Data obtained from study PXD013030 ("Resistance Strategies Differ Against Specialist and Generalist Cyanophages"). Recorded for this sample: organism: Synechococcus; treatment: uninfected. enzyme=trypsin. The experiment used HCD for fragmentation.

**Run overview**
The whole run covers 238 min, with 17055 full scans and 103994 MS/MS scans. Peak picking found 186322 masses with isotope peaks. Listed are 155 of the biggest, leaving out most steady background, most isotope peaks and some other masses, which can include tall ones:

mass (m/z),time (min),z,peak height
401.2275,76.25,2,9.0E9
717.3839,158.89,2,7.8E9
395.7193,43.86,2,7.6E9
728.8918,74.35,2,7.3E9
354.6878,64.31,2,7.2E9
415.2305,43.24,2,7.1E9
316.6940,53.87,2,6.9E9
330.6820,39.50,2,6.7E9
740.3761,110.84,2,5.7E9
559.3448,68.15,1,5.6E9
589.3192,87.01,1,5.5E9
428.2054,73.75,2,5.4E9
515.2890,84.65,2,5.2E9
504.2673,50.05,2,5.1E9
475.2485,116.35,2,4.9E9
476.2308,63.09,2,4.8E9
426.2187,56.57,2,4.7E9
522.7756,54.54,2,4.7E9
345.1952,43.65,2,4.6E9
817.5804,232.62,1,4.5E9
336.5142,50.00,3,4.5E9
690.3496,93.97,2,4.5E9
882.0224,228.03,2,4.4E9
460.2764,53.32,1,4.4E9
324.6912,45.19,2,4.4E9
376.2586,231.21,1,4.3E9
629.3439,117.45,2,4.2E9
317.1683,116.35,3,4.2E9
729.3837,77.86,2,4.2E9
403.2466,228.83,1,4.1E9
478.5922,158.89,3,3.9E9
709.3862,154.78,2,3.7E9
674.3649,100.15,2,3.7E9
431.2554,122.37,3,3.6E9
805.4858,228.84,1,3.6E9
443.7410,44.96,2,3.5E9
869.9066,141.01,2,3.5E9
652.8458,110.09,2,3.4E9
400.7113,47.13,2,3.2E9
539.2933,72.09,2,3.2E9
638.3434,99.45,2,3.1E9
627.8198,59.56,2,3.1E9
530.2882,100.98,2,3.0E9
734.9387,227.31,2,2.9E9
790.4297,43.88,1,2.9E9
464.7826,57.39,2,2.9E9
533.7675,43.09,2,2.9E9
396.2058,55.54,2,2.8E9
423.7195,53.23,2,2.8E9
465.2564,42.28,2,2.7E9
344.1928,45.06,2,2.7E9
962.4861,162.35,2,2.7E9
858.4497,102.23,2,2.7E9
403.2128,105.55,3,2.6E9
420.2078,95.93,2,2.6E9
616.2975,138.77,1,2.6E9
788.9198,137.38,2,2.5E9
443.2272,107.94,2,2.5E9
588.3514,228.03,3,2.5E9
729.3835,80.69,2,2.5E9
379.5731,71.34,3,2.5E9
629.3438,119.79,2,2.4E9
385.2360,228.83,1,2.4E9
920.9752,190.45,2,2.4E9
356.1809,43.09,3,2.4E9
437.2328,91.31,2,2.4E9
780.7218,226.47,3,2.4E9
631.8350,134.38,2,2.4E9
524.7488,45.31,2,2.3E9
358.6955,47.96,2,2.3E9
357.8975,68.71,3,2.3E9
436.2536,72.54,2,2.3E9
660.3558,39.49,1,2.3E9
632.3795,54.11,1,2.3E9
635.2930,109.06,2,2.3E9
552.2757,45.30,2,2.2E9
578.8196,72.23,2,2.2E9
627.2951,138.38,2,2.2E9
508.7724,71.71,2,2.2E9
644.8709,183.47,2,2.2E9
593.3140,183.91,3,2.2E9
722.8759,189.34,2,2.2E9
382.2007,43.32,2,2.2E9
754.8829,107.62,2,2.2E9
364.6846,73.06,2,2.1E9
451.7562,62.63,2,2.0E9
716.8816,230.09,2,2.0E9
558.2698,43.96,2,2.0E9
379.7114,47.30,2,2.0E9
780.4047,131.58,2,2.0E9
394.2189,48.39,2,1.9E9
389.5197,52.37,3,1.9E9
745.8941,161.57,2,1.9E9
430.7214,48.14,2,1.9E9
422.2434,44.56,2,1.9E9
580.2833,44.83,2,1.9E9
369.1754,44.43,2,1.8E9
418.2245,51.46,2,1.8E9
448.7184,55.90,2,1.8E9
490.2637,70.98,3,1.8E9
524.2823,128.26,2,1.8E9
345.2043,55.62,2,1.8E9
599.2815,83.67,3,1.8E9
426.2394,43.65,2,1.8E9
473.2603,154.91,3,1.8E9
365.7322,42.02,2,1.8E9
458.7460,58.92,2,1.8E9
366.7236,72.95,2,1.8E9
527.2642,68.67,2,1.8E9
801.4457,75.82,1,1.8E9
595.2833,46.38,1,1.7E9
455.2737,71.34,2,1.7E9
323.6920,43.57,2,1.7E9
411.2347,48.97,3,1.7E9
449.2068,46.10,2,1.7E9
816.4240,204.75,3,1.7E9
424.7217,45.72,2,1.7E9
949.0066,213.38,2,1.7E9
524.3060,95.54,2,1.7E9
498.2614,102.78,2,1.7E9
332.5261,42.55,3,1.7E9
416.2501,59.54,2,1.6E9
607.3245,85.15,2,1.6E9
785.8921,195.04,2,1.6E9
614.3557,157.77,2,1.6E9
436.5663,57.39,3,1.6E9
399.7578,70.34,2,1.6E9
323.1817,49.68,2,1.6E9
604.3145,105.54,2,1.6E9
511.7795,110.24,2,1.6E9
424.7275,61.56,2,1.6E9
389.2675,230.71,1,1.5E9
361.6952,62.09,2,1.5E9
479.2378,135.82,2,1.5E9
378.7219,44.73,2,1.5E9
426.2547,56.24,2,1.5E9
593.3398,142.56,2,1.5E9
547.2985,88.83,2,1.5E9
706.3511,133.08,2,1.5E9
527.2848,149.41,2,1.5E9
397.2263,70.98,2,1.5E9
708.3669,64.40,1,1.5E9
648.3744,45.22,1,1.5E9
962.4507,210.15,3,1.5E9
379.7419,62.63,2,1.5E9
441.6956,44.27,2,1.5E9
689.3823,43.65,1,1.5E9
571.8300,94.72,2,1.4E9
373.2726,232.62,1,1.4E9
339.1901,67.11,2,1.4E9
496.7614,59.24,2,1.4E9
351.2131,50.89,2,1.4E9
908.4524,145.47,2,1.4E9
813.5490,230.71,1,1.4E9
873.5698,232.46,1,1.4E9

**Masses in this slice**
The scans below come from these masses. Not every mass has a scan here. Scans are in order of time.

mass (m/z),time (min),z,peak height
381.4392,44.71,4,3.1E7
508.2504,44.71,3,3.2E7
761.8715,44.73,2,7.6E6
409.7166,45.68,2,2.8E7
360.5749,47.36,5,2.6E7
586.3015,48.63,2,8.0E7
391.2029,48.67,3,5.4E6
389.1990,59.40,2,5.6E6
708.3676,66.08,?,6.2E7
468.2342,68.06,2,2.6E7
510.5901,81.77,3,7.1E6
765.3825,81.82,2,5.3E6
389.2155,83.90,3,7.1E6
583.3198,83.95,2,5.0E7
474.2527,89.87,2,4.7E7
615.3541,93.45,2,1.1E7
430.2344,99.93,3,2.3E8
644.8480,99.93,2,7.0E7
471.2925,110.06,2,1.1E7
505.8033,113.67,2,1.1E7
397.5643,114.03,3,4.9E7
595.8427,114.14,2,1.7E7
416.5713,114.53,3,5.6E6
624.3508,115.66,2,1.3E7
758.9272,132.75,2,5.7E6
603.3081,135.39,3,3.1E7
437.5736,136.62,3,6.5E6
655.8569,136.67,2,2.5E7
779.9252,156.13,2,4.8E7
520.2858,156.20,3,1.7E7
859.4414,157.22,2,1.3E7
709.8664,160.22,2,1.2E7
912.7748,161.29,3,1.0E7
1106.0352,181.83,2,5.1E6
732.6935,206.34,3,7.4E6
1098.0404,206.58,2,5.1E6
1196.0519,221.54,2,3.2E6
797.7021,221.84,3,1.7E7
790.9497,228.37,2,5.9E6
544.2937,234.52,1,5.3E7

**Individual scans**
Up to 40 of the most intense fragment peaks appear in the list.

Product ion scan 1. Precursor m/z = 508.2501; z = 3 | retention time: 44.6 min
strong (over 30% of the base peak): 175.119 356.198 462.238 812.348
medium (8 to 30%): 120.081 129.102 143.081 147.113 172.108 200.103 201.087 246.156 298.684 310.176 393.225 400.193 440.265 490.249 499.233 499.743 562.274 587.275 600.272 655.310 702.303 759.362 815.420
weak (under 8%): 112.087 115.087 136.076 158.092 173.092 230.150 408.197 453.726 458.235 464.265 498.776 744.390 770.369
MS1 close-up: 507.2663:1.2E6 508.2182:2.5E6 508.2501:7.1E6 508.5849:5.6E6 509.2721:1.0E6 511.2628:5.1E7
Assigned peaks:
y(1) 175.12
y(3)^2 172.11
y(4) 440.27
y(5)^2 298.68
y(6)^2 356.20
y(8)^2 462.24
y(10)^2 562.27
y(12)^2 655.31
b(4) 400.19
b(6) 600.27
b(8) 812.35
y(1)-NH3 158.09
y(8)-NH3^2 453.73
internal AE-CO 173.09
internal AE 201.09
Imm-R-NH3 112.09
Sequence: GRADAEPDDRPAPR
ID confidence: 99%

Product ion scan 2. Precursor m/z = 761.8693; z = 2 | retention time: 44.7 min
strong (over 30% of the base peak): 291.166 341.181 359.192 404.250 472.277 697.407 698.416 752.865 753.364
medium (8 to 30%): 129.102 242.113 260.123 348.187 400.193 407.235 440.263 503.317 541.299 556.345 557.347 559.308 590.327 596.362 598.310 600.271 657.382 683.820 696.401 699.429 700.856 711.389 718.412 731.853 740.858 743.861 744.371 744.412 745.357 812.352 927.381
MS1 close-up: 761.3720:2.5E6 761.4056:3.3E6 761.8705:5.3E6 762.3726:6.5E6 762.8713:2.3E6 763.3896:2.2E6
The same neutral mass as scan 1, in a different charge state and at about the same time. Recurring here: that scan's b(4), b(6), b(8) and y(4).
Assigned peaks:
y(4) 440.26
y(5) 596.36
y(6) 711.39
b(4) 400.19
b(6) 600.27
b(8) 812.35
b(9) 927.38
parent-H2O^2 752.87
parent-NH3^2 753.36
Sequence: GRADAEPDDRPAPR
ID confidence: 90%

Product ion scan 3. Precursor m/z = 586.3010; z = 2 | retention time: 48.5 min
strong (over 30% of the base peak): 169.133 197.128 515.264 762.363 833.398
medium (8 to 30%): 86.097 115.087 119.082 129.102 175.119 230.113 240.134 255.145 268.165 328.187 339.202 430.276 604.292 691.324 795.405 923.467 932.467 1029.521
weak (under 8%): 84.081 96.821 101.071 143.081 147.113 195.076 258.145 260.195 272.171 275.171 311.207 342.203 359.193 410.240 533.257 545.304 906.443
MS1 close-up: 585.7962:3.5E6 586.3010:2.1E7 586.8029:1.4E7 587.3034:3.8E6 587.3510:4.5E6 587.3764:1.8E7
Assigned peaks:
y(1) 147.11
y(2) 275.17
y(4) 533.26
y(5) 604.29
y(6) 691.32
y(7) 762.36
y(8) 833.40
y(9) 932.47
y(10) 1029.52
y(10)^2 515.26
b(2) 143.08
b(3) 240.13
b(4) 339.20
b(5) 410.24
y(1)-H2O 129.10
y(2)-NH3 258.15
a(2) 115.09
a(4) 311.21
internal PV-CO 169.13
internal PV 197.13
internal AAS 230.11
internal APV 268.17
Imm-K-NH3 84.08
Imm-Q 101.07
Sequence: AAPVAASAEEQK
ID confidence: 99%

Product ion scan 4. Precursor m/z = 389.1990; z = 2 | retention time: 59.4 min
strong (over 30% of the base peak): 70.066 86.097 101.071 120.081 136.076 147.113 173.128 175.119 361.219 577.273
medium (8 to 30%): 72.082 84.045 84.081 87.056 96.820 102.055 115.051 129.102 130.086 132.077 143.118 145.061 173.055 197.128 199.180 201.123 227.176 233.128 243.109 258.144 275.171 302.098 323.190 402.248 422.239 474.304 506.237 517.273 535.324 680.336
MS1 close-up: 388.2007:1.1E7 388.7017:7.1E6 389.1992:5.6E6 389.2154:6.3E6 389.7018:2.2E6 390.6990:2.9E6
Assigned peaks:
y(1) 175.12
y(4) 506.24
y(5) 577.27
b(2) 201.12
a(2) 173.13
Imm-E-H2O 84.05
Imm-L/I 86.10
Imm-E 102.06
Sequence: SLAAMER
ID confidence: 90%

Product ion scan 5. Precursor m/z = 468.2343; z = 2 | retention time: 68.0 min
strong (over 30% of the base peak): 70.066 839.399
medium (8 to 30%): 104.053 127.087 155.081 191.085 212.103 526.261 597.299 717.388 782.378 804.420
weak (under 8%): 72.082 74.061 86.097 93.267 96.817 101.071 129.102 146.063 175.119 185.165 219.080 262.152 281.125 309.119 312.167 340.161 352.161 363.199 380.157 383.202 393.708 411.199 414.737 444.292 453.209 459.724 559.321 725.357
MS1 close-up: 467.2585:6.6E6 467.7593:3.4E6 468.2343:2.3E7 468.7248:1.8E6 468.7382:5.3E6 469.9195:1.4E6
Assigned peaks:
y(1) 175.12
y(4) 444.29
y(5) 559.32
y(7) 717.39
y(8) 804.42
b(2) 219.08
y(8)-H2O^2 393.71
a(2) 191.09
parent-NH3^2 459.72
Imm-V 72.08
Imm-T 74.06
Imm-L/I 86.10
Imm-M 104.05
Sequence: MSGTDGLVR
ID confidence: 80%

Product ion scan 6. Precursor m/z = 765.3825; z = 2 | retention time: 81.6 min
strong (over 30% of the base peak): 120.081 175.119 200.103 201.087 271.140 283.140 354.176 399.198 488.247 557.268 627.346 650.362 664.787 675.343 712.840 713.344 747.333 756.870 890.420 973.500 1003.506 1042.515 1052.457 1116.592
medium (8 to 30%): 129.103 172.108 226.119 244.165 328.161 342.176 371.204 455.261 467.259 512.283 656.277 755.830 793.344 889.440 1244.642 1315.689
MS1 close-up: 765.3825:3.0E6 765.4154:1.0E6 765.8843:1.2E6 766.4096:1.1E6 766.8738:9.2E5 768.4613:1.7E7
Assigned peaks:
y(1) 175.12
y(4) 488.25
y(9) 973.50
b(3) 371.20
b(5) 557.27
b(10) 1042.52
b(3)-NH3 354.18
parent-NH3^2 756.87
Sequence: RVDADGVITDTPDR
ID confidence: 90%

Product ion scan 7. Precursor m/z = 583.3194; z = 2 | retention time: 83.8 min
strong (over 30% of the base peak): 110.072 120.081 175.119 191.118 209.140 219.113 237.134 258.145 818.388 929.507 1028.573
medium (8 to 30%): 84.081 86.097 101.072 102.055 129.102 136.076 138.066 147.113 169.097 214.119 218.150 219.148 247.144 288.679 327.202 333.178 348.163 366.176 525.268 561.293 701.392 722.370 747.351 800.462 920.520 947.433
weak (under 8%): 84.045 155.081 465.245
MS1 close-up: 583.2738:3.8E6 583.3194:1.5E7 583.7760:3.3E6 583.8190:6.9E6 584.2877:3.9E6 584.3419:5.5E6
Assigned peaks:
y(1) 175.12
y(6) 701.39
y(7) 800.46
y(8) 929.51
y(9) 1028.57
b(2) 237.13
b(3) 366.18
b(4) 465.25
b(3)-H2O 348.16
a(2) 209.14
internal VQV 327.20
Imm-E-H2O 84.05
Imm-L/I 86.10
Imm-Q 101.07
Imm-E 102.06
Imm-H 110.07
Sequence: HVEVQVLADR
ID confidence: 99%
Probably mixed in: AFEAGEDLDAK, charge 2, m/z 583.27; its peaks: y(1) 147.11, y(2) 218.15, b(2) 219.11, y(3) 333.18, y(7) 747.35, y(8) 818.39, y(9) 947.43

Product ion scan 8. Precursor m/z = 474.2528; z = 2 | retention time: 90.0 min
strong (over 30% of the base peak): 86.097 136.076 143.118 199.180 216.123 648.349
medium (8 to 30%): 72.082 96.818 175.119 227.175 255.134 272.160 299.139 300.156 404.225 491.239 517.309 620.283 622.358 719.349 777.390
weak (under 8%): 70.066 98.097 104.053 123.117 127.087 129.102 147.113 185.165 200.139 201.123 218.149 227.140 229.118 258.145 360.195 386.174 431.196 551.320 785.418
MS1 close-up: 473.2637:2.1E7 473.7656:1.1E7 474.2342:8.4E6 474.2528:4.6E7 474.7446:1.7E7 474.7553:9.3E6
Assigned peaks:
y(1) 175.12
y(4) 404.23
y(5) 517.31
y(6) 648.35
y(7) 777.39
b(2) 300.16
b(3) 431.20
a(1) 143.12
a(2) 272.16
Imm-L/I 86.10
Imm-M 104.05
Sequence: (+57.02)-LEMLGTAR
ID confidence: 85%

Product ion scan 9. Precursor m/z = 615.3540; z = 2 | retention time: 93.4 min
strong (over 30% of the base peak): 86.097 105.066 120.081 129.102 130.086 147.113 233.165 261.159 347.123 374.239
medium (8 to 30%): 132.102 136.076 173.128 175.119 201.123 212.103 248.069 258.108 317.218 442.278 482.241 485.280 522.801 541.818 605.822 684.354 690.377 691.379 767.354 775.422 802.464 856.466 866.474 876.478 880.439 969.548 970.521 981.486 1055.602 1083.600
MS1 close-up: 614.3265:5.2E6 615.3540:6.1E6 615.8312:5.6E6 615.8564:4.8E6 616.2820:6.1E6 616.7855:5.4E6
Assigned peaks:
y(1) 147.11
y(3) 317.22
y(4) 374.24
y(9) 969.55
y(9)^2 485.28
y(10)^2 541.82
b(2) 261.16
b(7) 856.47
b(10) 1083.60
y(1)-H2O 129.10
y(1)-NH3 130.09
a(2) 233.17
a(10) 1055.60
Imm-L/I 86.10
Imm-F 120.08
Sequence: FLVQRPDGGIK
ID confidence: 99%

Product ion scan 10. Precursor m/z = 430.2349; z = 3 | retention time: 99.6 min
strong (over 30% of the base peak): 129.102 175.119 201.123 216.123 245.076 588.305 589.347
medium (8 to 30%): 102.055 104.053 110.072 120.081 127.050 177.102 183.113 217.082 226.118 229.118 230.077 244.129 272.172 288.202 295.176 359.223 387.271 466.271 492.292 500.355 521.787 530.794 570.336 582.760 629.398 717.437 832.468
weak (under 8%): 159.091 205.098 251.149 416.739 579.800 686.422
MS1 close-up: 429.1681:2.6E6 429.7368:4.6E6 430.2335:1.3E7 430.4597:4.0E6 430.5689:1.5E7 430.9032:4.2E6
Assigned peaks:
y(1) 175.12
y(2) 288.20
y(4) 492.29
y(5) 589.35
y(5)^2 295.18
y(6) 717.44
y(6)^2 359.22
y(7) 832.47
y(7)^2 416.74
y(8)^2 466.27
y(9)^2 530.79
y(10)^2 588.31
b(2) 229.12
y(9)-H2O^2 521.79
a(2) 201.12
internal GF-CO 177.10
internal GF 205.10
internal DE-CO 217.08
internal DK 244.13
internal DE 245.08
Imm-E 102.06
Imm-F 120.08
Sequence: IDEVDKPGFIR
ID confidence: 99%

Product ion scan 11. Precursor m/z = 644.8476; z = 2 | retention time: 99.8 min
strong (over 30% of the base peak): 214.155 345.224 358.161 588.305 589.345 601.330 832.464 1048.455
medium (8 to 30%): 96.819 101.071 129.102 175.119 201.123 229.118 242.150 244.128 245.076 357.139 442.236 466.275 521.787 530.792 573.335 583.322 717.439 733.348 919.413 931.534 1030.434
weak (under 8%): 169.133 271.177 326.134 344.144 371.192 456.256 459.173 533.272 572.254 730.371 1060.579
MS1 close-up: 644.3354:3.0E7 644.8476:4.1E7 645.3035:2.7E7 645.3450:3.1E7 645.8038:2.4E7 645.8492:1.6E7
Same neutral mass as scan 10, in a different charge state and at about the same time. Shared peaks include scan 10's b(2), y(1), y(5), y(6), y(7), y(8)^2, y(9)^2 and y(10)^2.
Assigned peaks:
y(1) 175.12
y(5) 589.35
y(6) 717.44
y(7) 832.46
y(8) 931.53
y(8)^2 466.28
y(9) 1060.58
y(9)^2 530.79
y(10)^2 588.31
b(2) 229.12
b(3) 358.16
b(5) 572.25
y(2)-NH3 271.18
y(9)-H2O^2 521.79
a(2) 201.12
internal DEV-H2O 326.13
internal DEV 344.14
internal DEVD 459.17
Sequence: IDEVDKPGFIR
ID confidence: 99%

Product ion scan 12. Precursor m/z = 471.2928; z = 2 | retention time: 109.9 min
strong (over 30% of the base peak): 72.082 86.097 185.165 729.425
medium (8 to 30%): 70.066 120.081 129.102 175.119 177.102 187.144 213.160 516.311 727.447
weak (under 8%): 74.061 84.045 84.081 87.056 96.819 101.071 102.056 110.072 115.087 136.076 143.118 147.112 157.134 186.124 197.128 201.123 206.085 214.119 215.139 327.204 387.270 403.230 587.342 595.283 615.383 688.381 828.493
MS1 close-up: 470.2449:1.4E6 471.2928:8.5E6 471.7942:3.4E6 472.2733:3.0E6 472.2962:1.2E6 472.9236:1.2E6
Assigned peaks:
y(1) 175.12
y(3) 387.27
y(4) 516.31
y(5) 615.38
y(6) 729.43
y(7) 828.49
b(2) 213.16
b(3) 327.20
a(2) 185.17
internal VN-CO 186.12
internal VN 214.12
Imm-V 72.08
Imm-E-H2O 84.05
Imm-L/I 86.10
Imm-N 87.06
Imm-E 102.06
Sequence: IVNVELVR
ID confidence: 99%

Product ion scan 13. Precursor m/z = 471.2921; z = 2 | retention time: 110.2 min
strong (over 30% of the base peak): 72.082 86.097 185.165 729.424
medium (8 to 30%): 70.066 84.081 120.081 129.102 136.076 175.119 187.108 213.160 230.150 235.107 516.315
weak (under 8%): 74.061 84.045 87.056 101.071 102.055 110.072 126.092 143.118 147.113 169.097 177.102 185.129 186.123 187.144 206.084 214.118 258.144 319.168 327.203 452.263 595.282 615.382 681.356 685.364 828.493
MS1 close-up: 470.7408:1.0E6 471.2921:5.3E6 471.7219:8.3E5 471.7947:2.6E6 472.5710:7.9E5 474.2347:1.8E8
Same precursor as scan 12 and at about the same time. Shared peaks include that scan's b(2), b(3), y(1), y(4), y(5), y(6) and y(7).
Assigned peaks:
y(1) 175.12
y(4) 516.32
y(5) 615.38
y(6) 729.42
y(7) 828.49
b(2) 213.16
b(3) 327.20
a(2) 185.17
internal VN-CO 186.12
internal VN 214.12
Imm-V 72.08
Imm-E-H2O 84.05
Imm-L/I 86.10
Imm-N 87.06
Imm-E 102.06
Sequence: IVNVELVR
ID confidence: 99%

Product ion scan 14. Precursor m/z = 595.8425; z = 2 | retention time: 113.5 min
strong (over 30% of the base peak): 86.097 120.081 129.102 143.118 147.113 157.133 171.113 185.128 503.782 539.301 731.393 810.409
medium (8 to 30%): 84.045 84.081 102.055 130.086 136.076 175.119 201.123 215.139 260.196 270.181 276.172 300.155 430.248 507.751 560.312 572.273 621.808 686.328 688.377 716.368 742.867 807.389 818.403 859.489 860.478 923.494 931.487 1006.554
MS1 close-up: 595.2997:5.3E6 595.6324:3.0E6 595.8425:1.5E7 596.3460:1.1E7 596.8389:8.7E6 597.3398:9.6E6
Assigned peaks:
y(1) 147.11
y(2) 260.20
y(6) 731.39
y(7) 859.49
y(7)^2 430.25
y(8) 1006.55
y(8)^2 503.78
y(9)^2 539.30
b(2) 185.13
b(7) 818.40
b(8) 931.49
y(1)-H2O 129.10
y(1)-NH3 130.09
a(2) 157.13
internal FK 276.17
Imm-E-H2O 84.05
Imm-K-NH3 84.08
Imm-L/I 86.10
Imm-E 102.06
Imm-F 120.08
Sequence: LAFKDNELIK
ID confidence: 99%

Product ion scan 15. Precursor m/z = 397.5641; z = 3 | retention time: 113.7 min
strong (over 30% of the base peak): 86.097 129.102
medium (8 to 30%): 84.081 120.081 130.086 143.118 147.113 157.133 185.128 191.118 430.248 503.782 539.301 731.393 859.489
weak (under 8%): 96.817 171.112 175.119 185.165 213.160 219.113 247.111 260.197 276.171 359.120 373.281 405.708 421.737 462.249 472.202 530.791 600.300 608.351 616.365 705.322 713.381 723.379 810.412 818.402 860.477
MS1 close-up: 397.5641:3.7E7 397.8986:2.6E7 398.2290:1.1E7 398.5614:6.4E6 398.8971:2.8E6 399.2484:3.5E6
Same neutral mass as scan 14, in a different charge state and at about the same time. Shared peaks include that scan's b(7), y(1), y(2), y(6), y(7), y(7)^2, y(8)^2 and y(9)^2.
Assigned peaks:
y(1) 147.11
y(2) 260.20
y(3) 373.28
y(5) 616.37
y(6) 731.39
y(7) 859.49
y(7)^2 430.25
y(8)^2 503.78
y(9)^2 539.30
b(2) 185.13
b(7) 818.40
y(1)-H2O 129.10
y(1)-NH3 130.09
y(6)-H2O 713.38
y(7)-NH3^2 421.74
y(9)-NH3^2 530.79
a(2) 157.13
internal AF-CO 191.12
internal AF 219.11
internal FK 276.17
internal DNE 359.12
internal DNEL 472.20
Imm-K-NH3 84.08
Imm-L/I 86.10
Imm-F 120.08
Sequence: LAFKDNELIK
ID confidence: 99%

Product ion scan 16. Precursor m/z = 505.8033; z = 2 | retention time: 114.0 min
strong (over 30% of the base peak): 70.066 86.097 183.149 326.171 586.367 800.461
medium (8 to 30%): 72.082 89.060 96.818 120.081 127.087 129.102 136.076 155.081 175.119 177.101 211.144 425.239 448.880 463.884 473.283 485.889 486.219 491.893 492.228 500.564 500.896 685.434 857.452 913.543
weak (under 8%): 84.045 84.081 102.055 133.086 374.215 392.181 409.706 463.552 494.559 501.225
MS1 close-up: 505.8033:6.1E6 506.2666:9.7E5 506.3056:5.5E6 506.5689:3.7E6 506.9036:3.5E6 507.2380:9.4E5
Assigned peaks:
y(1) 175.12
y(3) 374.22
y(4) 473.28
y(5) 586.37
y(6) 685.43
y(7) 800.46
y(8) 913.54
b(2) 211.14
b(3) 326.17
b(4) 425.24
a(2) 183.15
Imm-P 70.07
Imm-V 72.08
Imm-Q-NH3 84.05
Imm-L/I 86.10
Sequence: PIDVLVQAR
ID confidence: 99%

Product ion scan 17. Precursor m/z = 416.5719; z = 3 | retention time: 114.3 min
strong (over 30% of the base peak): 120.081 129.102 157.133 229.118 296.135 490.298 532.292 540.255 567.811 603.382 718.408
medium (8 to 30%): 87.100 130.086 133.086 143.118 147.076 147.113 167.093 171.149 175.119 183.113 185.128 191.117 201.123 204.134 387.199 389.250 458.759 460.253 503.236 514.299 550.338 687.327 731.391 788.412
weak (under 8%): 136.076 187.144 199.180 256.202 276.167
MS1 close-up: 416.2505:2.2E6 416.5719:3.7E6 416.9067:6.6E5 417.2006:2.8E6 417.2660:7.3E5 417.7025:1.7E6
Assigned peaks:
y(1) 147.11
y(3)^2 187.14
y(6) 731.39
y(7)^2 458.76
y(8)^2 532.29
y(9)^2 567.81
b(2) 185.13
y(1)-H2O 129.10
y(1)-NH3 130.09
a(2) 157.13
Imm-F 120.08
Sequence: LAFK(+57.02)DNELIK
ID confidence: 35%
Other possibilities: LAFKDNE(+57.02)LIK (prob. 20%); LAFKD(+57.02)NELIK (prob. 15%)
Same sequence; the site is what is uncertain.

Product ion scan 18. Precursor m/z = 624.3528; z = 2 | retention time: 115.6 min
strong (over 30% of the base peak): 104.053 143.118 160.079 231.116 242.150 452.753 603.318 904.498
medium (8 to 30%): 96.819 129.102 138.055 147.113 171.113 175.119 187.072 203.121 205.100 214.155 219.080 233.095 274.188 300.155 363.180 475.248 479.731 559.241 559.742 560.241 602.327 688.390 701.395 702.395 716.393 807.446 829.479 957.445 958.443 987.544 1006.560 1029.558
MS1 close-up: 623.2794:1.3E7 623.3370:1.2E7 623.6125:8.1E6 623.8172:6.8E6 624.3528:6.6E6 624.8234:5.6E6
Assigned peaks:
y(1) 175.12
y(2) 274.19
y(7) 807.45
y(8) 904.50
y(8)^2 452.75
b(2) 231.12
a(2) 203.12
Imm-M 104.05
Sequence: VMLPPLHGEVR
ID confidence: 35%
Other possibilities: (+57.02)-LAFKDNELIK (prob. 15%)
The fragments do not clearly separate these candidates.

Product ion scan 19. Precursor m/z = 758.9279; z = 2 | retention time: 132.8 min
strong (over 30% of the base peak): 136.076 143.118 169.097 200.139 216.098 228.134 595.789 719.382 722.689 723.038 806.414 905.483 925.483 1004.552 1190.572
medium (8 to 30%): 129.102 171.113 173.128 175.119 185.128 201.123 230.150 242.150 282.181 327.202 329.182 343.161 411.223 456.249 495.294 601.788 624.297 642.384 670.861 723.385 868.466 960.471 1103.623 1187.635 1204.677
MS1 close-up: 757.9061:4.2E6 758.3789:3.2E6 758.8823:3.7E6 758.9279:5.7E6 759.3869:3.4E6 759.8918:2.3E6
Assigned peaks:
y(1) 175.12
y(7) 719.38
y(8) 806.41
y(9) 905.48
y(10) 1004.55
y(11) 1103.62
y(12) 1204.68
b(2) 185.13
b(3) 242.15
y(12)-NH3 1187.64
b(6)-H2O 495.29
internal VAG 228.13
internal GATV 329.18
Imm-Y 136.08
Sequence: LAGATVVVSPYVAGGR
ID confidence: 99%

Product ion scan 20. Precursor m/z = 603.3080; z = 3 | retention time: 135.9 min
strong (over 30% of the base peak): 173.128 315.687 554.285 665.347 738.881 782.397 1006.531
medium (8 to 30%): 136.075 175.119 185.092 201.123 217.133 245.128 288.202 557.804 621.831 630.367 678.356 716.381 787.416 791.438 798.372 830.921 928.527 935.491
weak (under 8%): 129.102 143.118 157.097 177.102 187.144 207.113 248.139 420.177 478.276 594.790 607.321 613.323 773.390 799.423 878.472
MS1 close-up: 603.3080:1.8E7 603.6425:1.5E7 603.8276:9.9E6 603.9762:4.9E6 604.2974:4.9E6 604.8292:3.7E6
Assigned peaks:
y(1) 175.12
y(5) 630.37
y(5)^2 315.69
y(10)^2 557.80
y(11)^2 621.83
y(12)^2 665.35
y(13)^2 738.88
y(14)^2 782.40
y(15)^2 830.92
y(15)^3 554.29
b(2) 245.13
y(11)-NH3^2 613.32
y(14)-H2O^2 773.39
a(2) 217.13
internal PS-CO 157.10
internal PS 185.09
Sequence: FPSFSQGLAQDPTTRR
ID confidence: 99%

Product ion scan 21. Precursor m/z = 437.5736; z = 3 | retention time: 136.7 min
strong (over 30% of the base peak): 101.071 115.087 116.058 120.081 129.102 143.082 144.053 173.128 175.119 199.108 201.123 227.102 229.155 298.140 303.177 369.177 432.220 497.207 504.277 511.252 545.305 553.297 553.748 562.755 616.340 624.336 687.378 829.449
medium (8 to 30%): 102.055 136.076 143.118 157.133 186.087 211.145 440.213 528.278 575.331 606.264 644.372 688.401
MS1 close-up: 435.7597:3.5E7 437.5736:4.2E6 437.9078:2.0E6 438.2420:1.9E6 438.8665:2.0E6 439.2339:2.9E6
Assigned peaks:
y(1) 175.12
y(2) 303.18
y(3) 432.22
y(4) 545.31
y(5) 616.34
y(6) 687.38
y(8) 829.45
y(10)^2 528.28
b(2) 143.08
b(6) 553.30
b(7) 624.34
a(2) 115.09
internal PE-CO 199.11
internal LP 211.15
internal PE 227.10
internal PEA 298.14
internal PEAA 369.18
internal PEAAA 440.21
internal PEAAAA 511.25
Imm-Q 101.07
Imm-E 102.06
Sequence: AALPEAAAALEQR
ID confidence: 99%

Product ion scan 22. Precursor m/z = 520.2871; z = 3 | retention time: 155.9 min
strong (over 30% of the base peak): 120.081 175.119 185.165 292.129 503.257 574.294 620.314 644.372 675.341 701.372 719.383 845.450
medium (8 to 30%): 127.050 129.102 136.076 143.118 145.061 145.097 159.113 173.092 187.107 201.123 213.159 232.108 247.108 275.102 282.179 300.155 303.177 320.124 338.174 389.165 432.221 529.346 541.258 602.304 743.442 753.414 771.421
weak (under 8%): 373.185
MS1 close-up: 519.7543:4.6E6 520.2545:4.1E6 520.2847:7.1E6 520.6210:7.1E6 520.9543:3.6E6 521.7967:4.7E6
Assigned peaks:
y(1) 175.12
y(2) 303.18
y(3) 432.22
y(4) 503.26
y(5) 574.29
y(6) 675.34
y(6)^2 338.17
y(8) 845.45
b(2) 213.16
b(8) 771.42
b(3)-H2O 282.18
b(8)-H2O 753.41
a(2) 185.17
internal SVSD 389.17
Sequence: VLSVSDIGITAAEQR
ID confidence: 99%

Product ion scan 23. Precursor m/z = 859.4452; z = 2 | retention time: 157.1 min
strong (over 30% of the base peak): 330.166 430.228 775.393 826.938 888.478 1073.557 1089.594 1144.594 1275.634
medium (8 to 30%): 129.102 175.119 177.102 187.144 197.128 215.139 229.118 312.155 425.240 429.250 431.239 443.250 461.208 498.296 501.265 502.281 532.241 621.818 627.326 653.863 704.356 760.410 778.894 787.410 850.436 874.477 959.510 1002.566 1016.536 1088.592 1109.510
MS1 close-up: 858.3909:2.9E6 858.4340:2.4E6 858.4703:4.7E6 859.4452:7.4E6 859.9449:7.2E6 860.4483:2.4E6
Assigned peaks:
y(1) 175.12
y(6) 704.36
y(7) 775.39
y(8) 888.48
y(9) 959.51
y(10) 1016.54
y(11) 1073.56
y(12) 1144.59
y(13) 1275.63
b(2) 229.12
b(3) 330.17
b(4) 443.25
b(3)-H2O 312.16
b(4)-H2O 425.24
parent-H2O^2 850.44
internal TL-CO 187.14
internal TL-H2O 197.13
internal TL 215.14
internal DTLM 461.21
Sequence: LDTLMAGGAIASEDVVR
ID confidence: 99%

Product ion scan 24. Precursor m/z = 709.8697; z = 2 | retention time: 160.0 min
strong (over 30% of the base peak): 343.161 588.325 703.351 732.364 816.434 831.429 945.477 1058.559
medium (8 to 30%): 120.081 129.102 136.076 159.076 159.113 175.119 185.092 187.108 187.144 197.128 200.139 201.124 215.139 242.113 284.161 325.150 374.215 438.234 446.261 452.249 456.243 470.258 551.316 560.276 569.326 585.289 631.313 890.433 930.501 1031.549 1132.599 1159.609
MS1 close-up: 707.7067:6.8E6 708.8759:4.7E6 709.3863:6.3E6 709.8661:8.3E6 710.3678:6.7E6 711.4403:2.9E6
Assigned peaks:
y(1) 175.12
y(5) 588.33
y(6) 703.35
y(7) 816.43
y(8) 945.48
y(9) 1058.56
y(10) 1159.61
b(2) 159.08
b(3)-H2O 242.11
b(4)-H2O 343.16
b(5)-H2O 456.24
b(6)-H2O 585.29
internal TI-CO 187.14
internal TI-H2O 197.13
internal TI 215.14
Sequence: TGTTIEIDGAVWR
ID confidence: 99%
Probably mixed in: SVVTTVVTAADAAGR, charge 2, m/z 709.38; its peaks: b(2) 187.11, y(4) 374.22, y(6) 560.28, y(7) 631.31, y(8) 732.36, y(9) 831.43, y(10) 930.50, y(11) 1031.55, y(12) 1132.60

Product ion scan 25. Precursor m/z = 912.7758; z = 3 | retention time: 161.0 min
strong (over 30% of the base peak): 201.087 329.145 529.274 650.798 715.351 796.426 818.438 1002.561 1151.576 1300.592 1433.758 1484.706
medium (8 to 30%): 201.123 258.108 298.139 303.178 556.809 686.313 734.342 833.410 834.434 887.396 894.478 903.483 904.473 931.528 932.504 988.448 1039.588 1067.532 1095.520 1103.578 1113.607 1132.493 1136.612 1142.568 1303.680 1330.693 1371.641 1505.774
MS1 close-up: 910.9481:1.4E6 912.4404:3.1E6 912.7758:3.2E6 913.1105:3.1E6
Assigned peaks: no assignments
Sequence: no reliable match

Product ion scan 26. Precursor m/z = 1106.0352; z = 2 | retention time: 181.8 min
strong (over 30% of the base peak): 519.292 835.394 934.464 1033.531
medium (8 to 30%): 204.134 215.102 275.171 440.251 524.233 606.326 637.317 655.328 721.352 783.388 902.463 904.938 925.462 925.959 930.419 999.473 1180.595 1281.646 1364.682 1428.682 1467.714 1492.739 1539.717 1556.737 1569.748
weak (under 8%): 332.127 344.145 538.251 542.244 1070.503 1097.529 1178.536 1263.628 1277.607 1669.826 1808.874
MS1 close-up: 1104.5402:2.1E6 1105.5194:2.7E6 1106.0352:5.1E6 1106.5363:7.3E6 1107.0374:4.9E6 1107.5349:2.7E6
Assigned peaks:
y(2) 204.13
y(3) 275.17
y(5) 519.29
y(6) 606.33
y(7) 721.35
y(8) 835.39
y(9) 934.46
y(10) 1033.53
y(11) 1180.60
y(12) 1281.65
y(13) 1428.68
y(14) 1556.74
y(15) 1669.83
b(2) 215.10
b(3) 344.15
b(5) 542.24
b(6) 655.33
b(7) 783.39
b(8) 930.42
b(10) 1178.54
b(11) 1277.61
y(12)-H2O 1263.63
y(13)-CH4SO 1364.68
y(14)-CH4SO 1492.74
y(14)-NH3 1539.72
y(17)-H2O^2 925.46
y(17)-NH3^2 925.96
b(5)-H2O 524.23
b(6)-H2O 637.32
parent-NH3^2 1097.53
internal PTLQ 440.25
Sequence: VDEPTLQM(+15.99)TFVVNDSPFAGK
ID confidence: 99%

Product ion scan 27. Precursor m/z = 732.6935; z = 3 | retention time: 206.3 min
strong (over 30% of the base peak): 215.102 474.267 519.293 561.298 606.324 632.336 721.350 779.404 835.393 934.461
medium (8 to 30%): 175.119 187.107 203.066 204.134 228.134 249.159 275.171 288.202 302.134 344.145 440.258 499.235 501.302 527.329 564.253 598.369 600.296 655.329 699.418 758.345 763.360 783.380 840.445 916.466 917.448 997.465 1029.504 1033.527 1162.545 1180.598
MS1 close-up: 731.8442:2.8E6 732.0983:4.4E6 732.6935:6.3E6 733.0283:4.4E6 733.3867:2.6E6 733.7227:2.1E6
Assigned peaks:
y(2) 204.13
y(3) 275.17
y(5) 519.29
y(6) 606.32
y(7) 721.35
y(8) 835.39
y(9) 934.46
y(10) 1033.53
y(11) 1180.60
b(2) 215.10
b(3) 344.15
b(6) 655.33
b(7) 783.38
b(10) 1162.55
b(9)-H2O 997.47
a(2) 187.11
internal DS 203.07
Sequence: VDEPTLQMTFVVNDSPFAGK with an M+1 precursor
ID confidence: 99%

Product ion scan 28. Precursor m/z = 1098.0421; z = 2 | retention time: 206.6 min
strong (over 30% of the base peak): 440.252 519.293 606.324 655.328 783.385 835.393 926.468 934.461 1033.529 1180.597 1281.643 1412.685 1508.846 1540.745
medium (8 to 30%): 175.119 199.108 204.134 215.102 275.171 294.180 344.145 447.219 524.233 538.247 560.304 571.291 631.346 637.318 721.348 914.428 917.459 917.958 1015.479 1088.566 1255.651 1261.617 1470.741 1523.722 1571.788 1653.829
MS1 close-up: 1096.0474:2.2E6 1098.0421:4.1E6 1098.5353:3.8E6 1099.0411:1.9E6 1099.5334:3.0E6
Relative to scan 26, this peptide measures about 15.99 Da lighter. The peaks in common include scan 26's y(5), y(6), y(7), y(8), y(9), y(10), y(11) and y(12). Moved by the same mass: scan 26's b(8) to 914.43, b(11) to 1261.62, y(13) to 1412.69, y(14) to 1540.75, y(15) to 1653.83.
Assigned peaks:
y(2) 204.13
y(3) 275.17
y(5) 519.29
y(6) 606.32
y(7) 721.35
y(8) 835.39
y(9) 934.46
y(10) 1033.53
y(11) 1180.60
y(12) 1281.64
y(13) 1412.69
y(14) 1540.75
y(15) 1653.83
y(17)^2 926.47
b(2) 215.10
b(3) 344.15
b(6) 655.33
b(7) 783.39
b(8) 914.43
b(9) 1015.48
b(11) 1261.62
y(14)-NH3 1523.72
y(17)-H2O^2 917.46
y(17)-NH3^2 917.96
b(5)-H2O 524.23
b(6)-H2O 637.32
internal PT 199.11
internal PTLQ 440.25
internal PTLQM 571.29
Sequence: VDEPTLQMTFVVNDSPFAGK
ID confidence: 99%

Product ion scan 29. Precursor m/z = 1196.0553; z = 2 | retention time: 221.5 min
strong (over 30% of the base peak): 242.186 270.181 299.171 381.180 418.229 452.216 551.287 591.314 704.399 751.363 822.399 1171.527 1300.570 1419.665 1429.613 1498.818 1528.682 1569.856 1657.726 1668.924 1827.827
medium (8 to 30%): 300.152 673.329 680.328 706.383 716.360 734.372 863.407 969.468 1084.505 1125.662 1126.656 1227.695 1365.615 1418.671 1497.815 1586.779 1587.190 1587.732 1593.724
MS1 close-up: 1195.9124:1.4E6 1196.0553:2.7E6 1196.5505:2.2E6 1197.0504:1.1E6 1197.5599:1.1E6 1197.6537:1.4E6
Assigned peaks:
y(3) 381.18
y(4) 452.22
y(5) 551.29
y(6) 680.33
y(7) 751.36
y(8) 822.40
y(9) 969.47
y(10) 1084.51
y(11) 1171.53
y(12) 1300.57
y(13) 1429.61
y(14) 1528.68
y(15) 1657.73
y(17) 1827.83
b(7) 734.37
b(8) 863.41
y(13)-CH4SO 1365.62
y(15)-CH4SO 1593.72
b(7)-H2O 716.36
Sequence: YTLGEGIEVEESDFAAEVASM(+15.99)K
ID confidence: 90%

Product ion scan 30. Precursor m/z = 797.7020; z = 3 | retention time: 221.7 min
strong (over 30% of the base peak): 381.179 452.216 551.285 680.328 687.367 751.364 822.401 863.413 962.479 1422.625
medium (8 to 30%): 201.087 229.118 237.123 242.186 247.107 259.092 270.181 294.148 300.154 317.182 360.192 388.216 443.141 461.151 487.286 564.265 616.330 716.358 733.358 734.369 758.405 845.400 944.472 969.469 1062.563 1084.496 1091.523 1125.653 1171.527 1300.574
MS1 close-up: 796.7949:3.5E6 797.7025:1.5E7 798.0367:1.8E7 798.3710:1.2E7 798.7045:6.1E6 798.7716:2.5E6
The same neutral mass as scan 29, in a different charge state and at about the same time. Shared peaks include scan 29's y(5), y(6), y(7), y(8), y(9), y(10), y(11) and y(12).
Assigned peaks:
y(2) 294.15
y(3) 381.18
y(4) 452.22
y(5) 551.29
y(6) 680.33
y(7) 751.36
y(8) 822.40
y(9) 969.47
y(10) 1084.50
y(11) 1171.53
y(12) 1300.57
b(5) 564.27
b(7) 734.37
b(8) 863.41
b(9) 962.48
b(10) 1091.52
b(13) 1422.63
y(3)-CH4SO 317.18
y(4)-CH4SO 388.22
y(5)-CH4SO 487.29
y(6)-CH4SO 616.33
y(7)-CH4SO 687.37
y(7)-H2O 733.36
y(8)-CH4SO 758.41
b(2)-H2O 247.11
b(3)-H2O 360.19
b(7)-H2O 716.36
b(8)-H2O 845.40
b(9)-H2O 944.47
a(2) 237.12
internal AE 201.09
internal EV 229.12
internal EE 259.09
internal LGE 300.15
internal EESD 461.15
Sequence: YTLGEGIEVEESDFAAEVASM(+15.99)K
ID confidence: 99%

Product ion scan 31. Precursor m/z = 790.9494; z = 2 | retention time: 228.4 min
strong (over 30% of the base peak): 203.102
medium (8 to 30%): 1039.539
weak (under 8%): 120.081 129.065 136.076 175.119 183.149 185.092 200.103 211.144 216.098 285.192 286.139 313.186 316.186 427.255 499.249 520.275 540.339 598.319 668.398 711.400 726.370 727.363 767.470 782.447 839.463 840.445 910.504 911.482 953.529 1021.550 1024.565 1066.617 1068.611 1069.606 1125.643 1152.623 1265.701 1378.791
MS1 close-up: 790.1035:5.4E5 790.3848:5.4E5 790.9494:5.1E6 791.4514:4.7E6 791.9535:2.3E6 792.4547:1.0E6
Assigned peaks:
y(2) 203.10
y(3) 316.19
b(2) 129.07
b(3) 200.10
b(4) 313.19
b(6) 499.25
b(7) 598.32
b(8) 726.37
b(9) 839.46
b(10) 910.50
b(11) 1039.54
b(12) 1152.62
b(13) 1265.70
b(14) 1378.79
y(2)-H2O 185.09
a(4) 285.19
internal LP-CO 183.15
internal LP 211.14
internal N(+0.98)AV 286.14
internal LAEL 427.26
Sequence: GAALN(+0.98)AVQLAELLLPS
ID confidence: 95%

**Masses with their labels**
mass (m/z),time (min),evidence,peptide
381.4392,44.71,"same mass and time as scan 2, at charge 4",GRADAEPDDRPAPR
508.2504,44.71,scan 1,GRADAEPDDRPAPR
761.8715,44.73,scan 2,GRADAEPDDRPAPR
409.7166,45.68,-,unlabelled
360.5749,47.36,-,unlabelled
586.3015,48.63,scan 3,AAPVAASAEEQK
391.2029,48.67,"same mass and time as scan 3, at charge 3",AAPVAASAEEQK
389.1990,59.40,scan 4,SLAAMER
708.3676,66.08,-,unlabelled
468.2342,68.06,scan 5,MSGTDGLVR (uncertain)
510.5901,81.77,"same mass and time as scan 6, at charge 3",RVDADGVITDTPDR
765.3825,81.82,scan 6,RVDADGVITDTPDR
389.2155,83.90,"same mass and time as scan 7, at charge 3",HVEVQVLADR
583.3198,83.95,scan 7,HVEVQVLADR
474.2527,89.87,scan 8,(+57.02)-LEMLGTAR
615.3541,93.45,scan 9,FLVQRPDGGIK
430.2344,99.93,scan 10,IDEVDKPGFIR
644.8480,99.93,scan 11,IDEVDKPGFIR
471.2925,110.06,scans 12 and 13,IVNVELVR
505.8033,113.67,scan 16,PIDVLVQAR
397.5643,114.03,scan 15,LAFKDNELIK
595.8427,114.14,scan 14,LAFKDNELIK
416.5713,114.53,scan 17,LAFK(+57.02)DNELIK (only a guess)
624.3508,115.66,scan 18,VMLPPLHGEVR (only a guess)
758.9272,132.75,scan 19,LAGATVVVSPYVAGGR
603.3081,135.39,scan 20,FPSFSQGLAQDPTTRR
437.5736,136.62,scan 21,AALPEAAAALEQR
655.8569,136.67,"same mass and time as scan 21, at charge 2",AALPEAAAALEQR
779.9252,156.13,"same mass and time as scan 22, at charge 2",VLSVSDIGITAAEQR
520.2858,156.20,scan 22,VLSVSDIGITAAEQR
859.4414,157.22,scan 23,LDTLMAGGAIASEDVVR
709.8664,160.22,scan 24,TGTTIEIDGAVWR
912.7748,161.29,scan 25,unlabelled
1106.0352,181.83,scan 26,VDEPTLQM(+15.99)TFVVNDSPFAGK
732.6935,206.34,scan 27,VDEPTLQMTFVVNDSPFAGK with an M+1 precursor
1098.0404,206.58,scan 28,VDEPTLQMTFVVNDSPFAGK
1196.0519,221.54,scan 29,YTLGEGIEVEESDFAAEVASM(+15.99)K
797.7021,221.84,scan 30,YTLGEGIEVEESDFAAEVASM(+15.99)K
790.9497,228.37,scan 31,GAALN(+0.98)AVQLAELLLPS
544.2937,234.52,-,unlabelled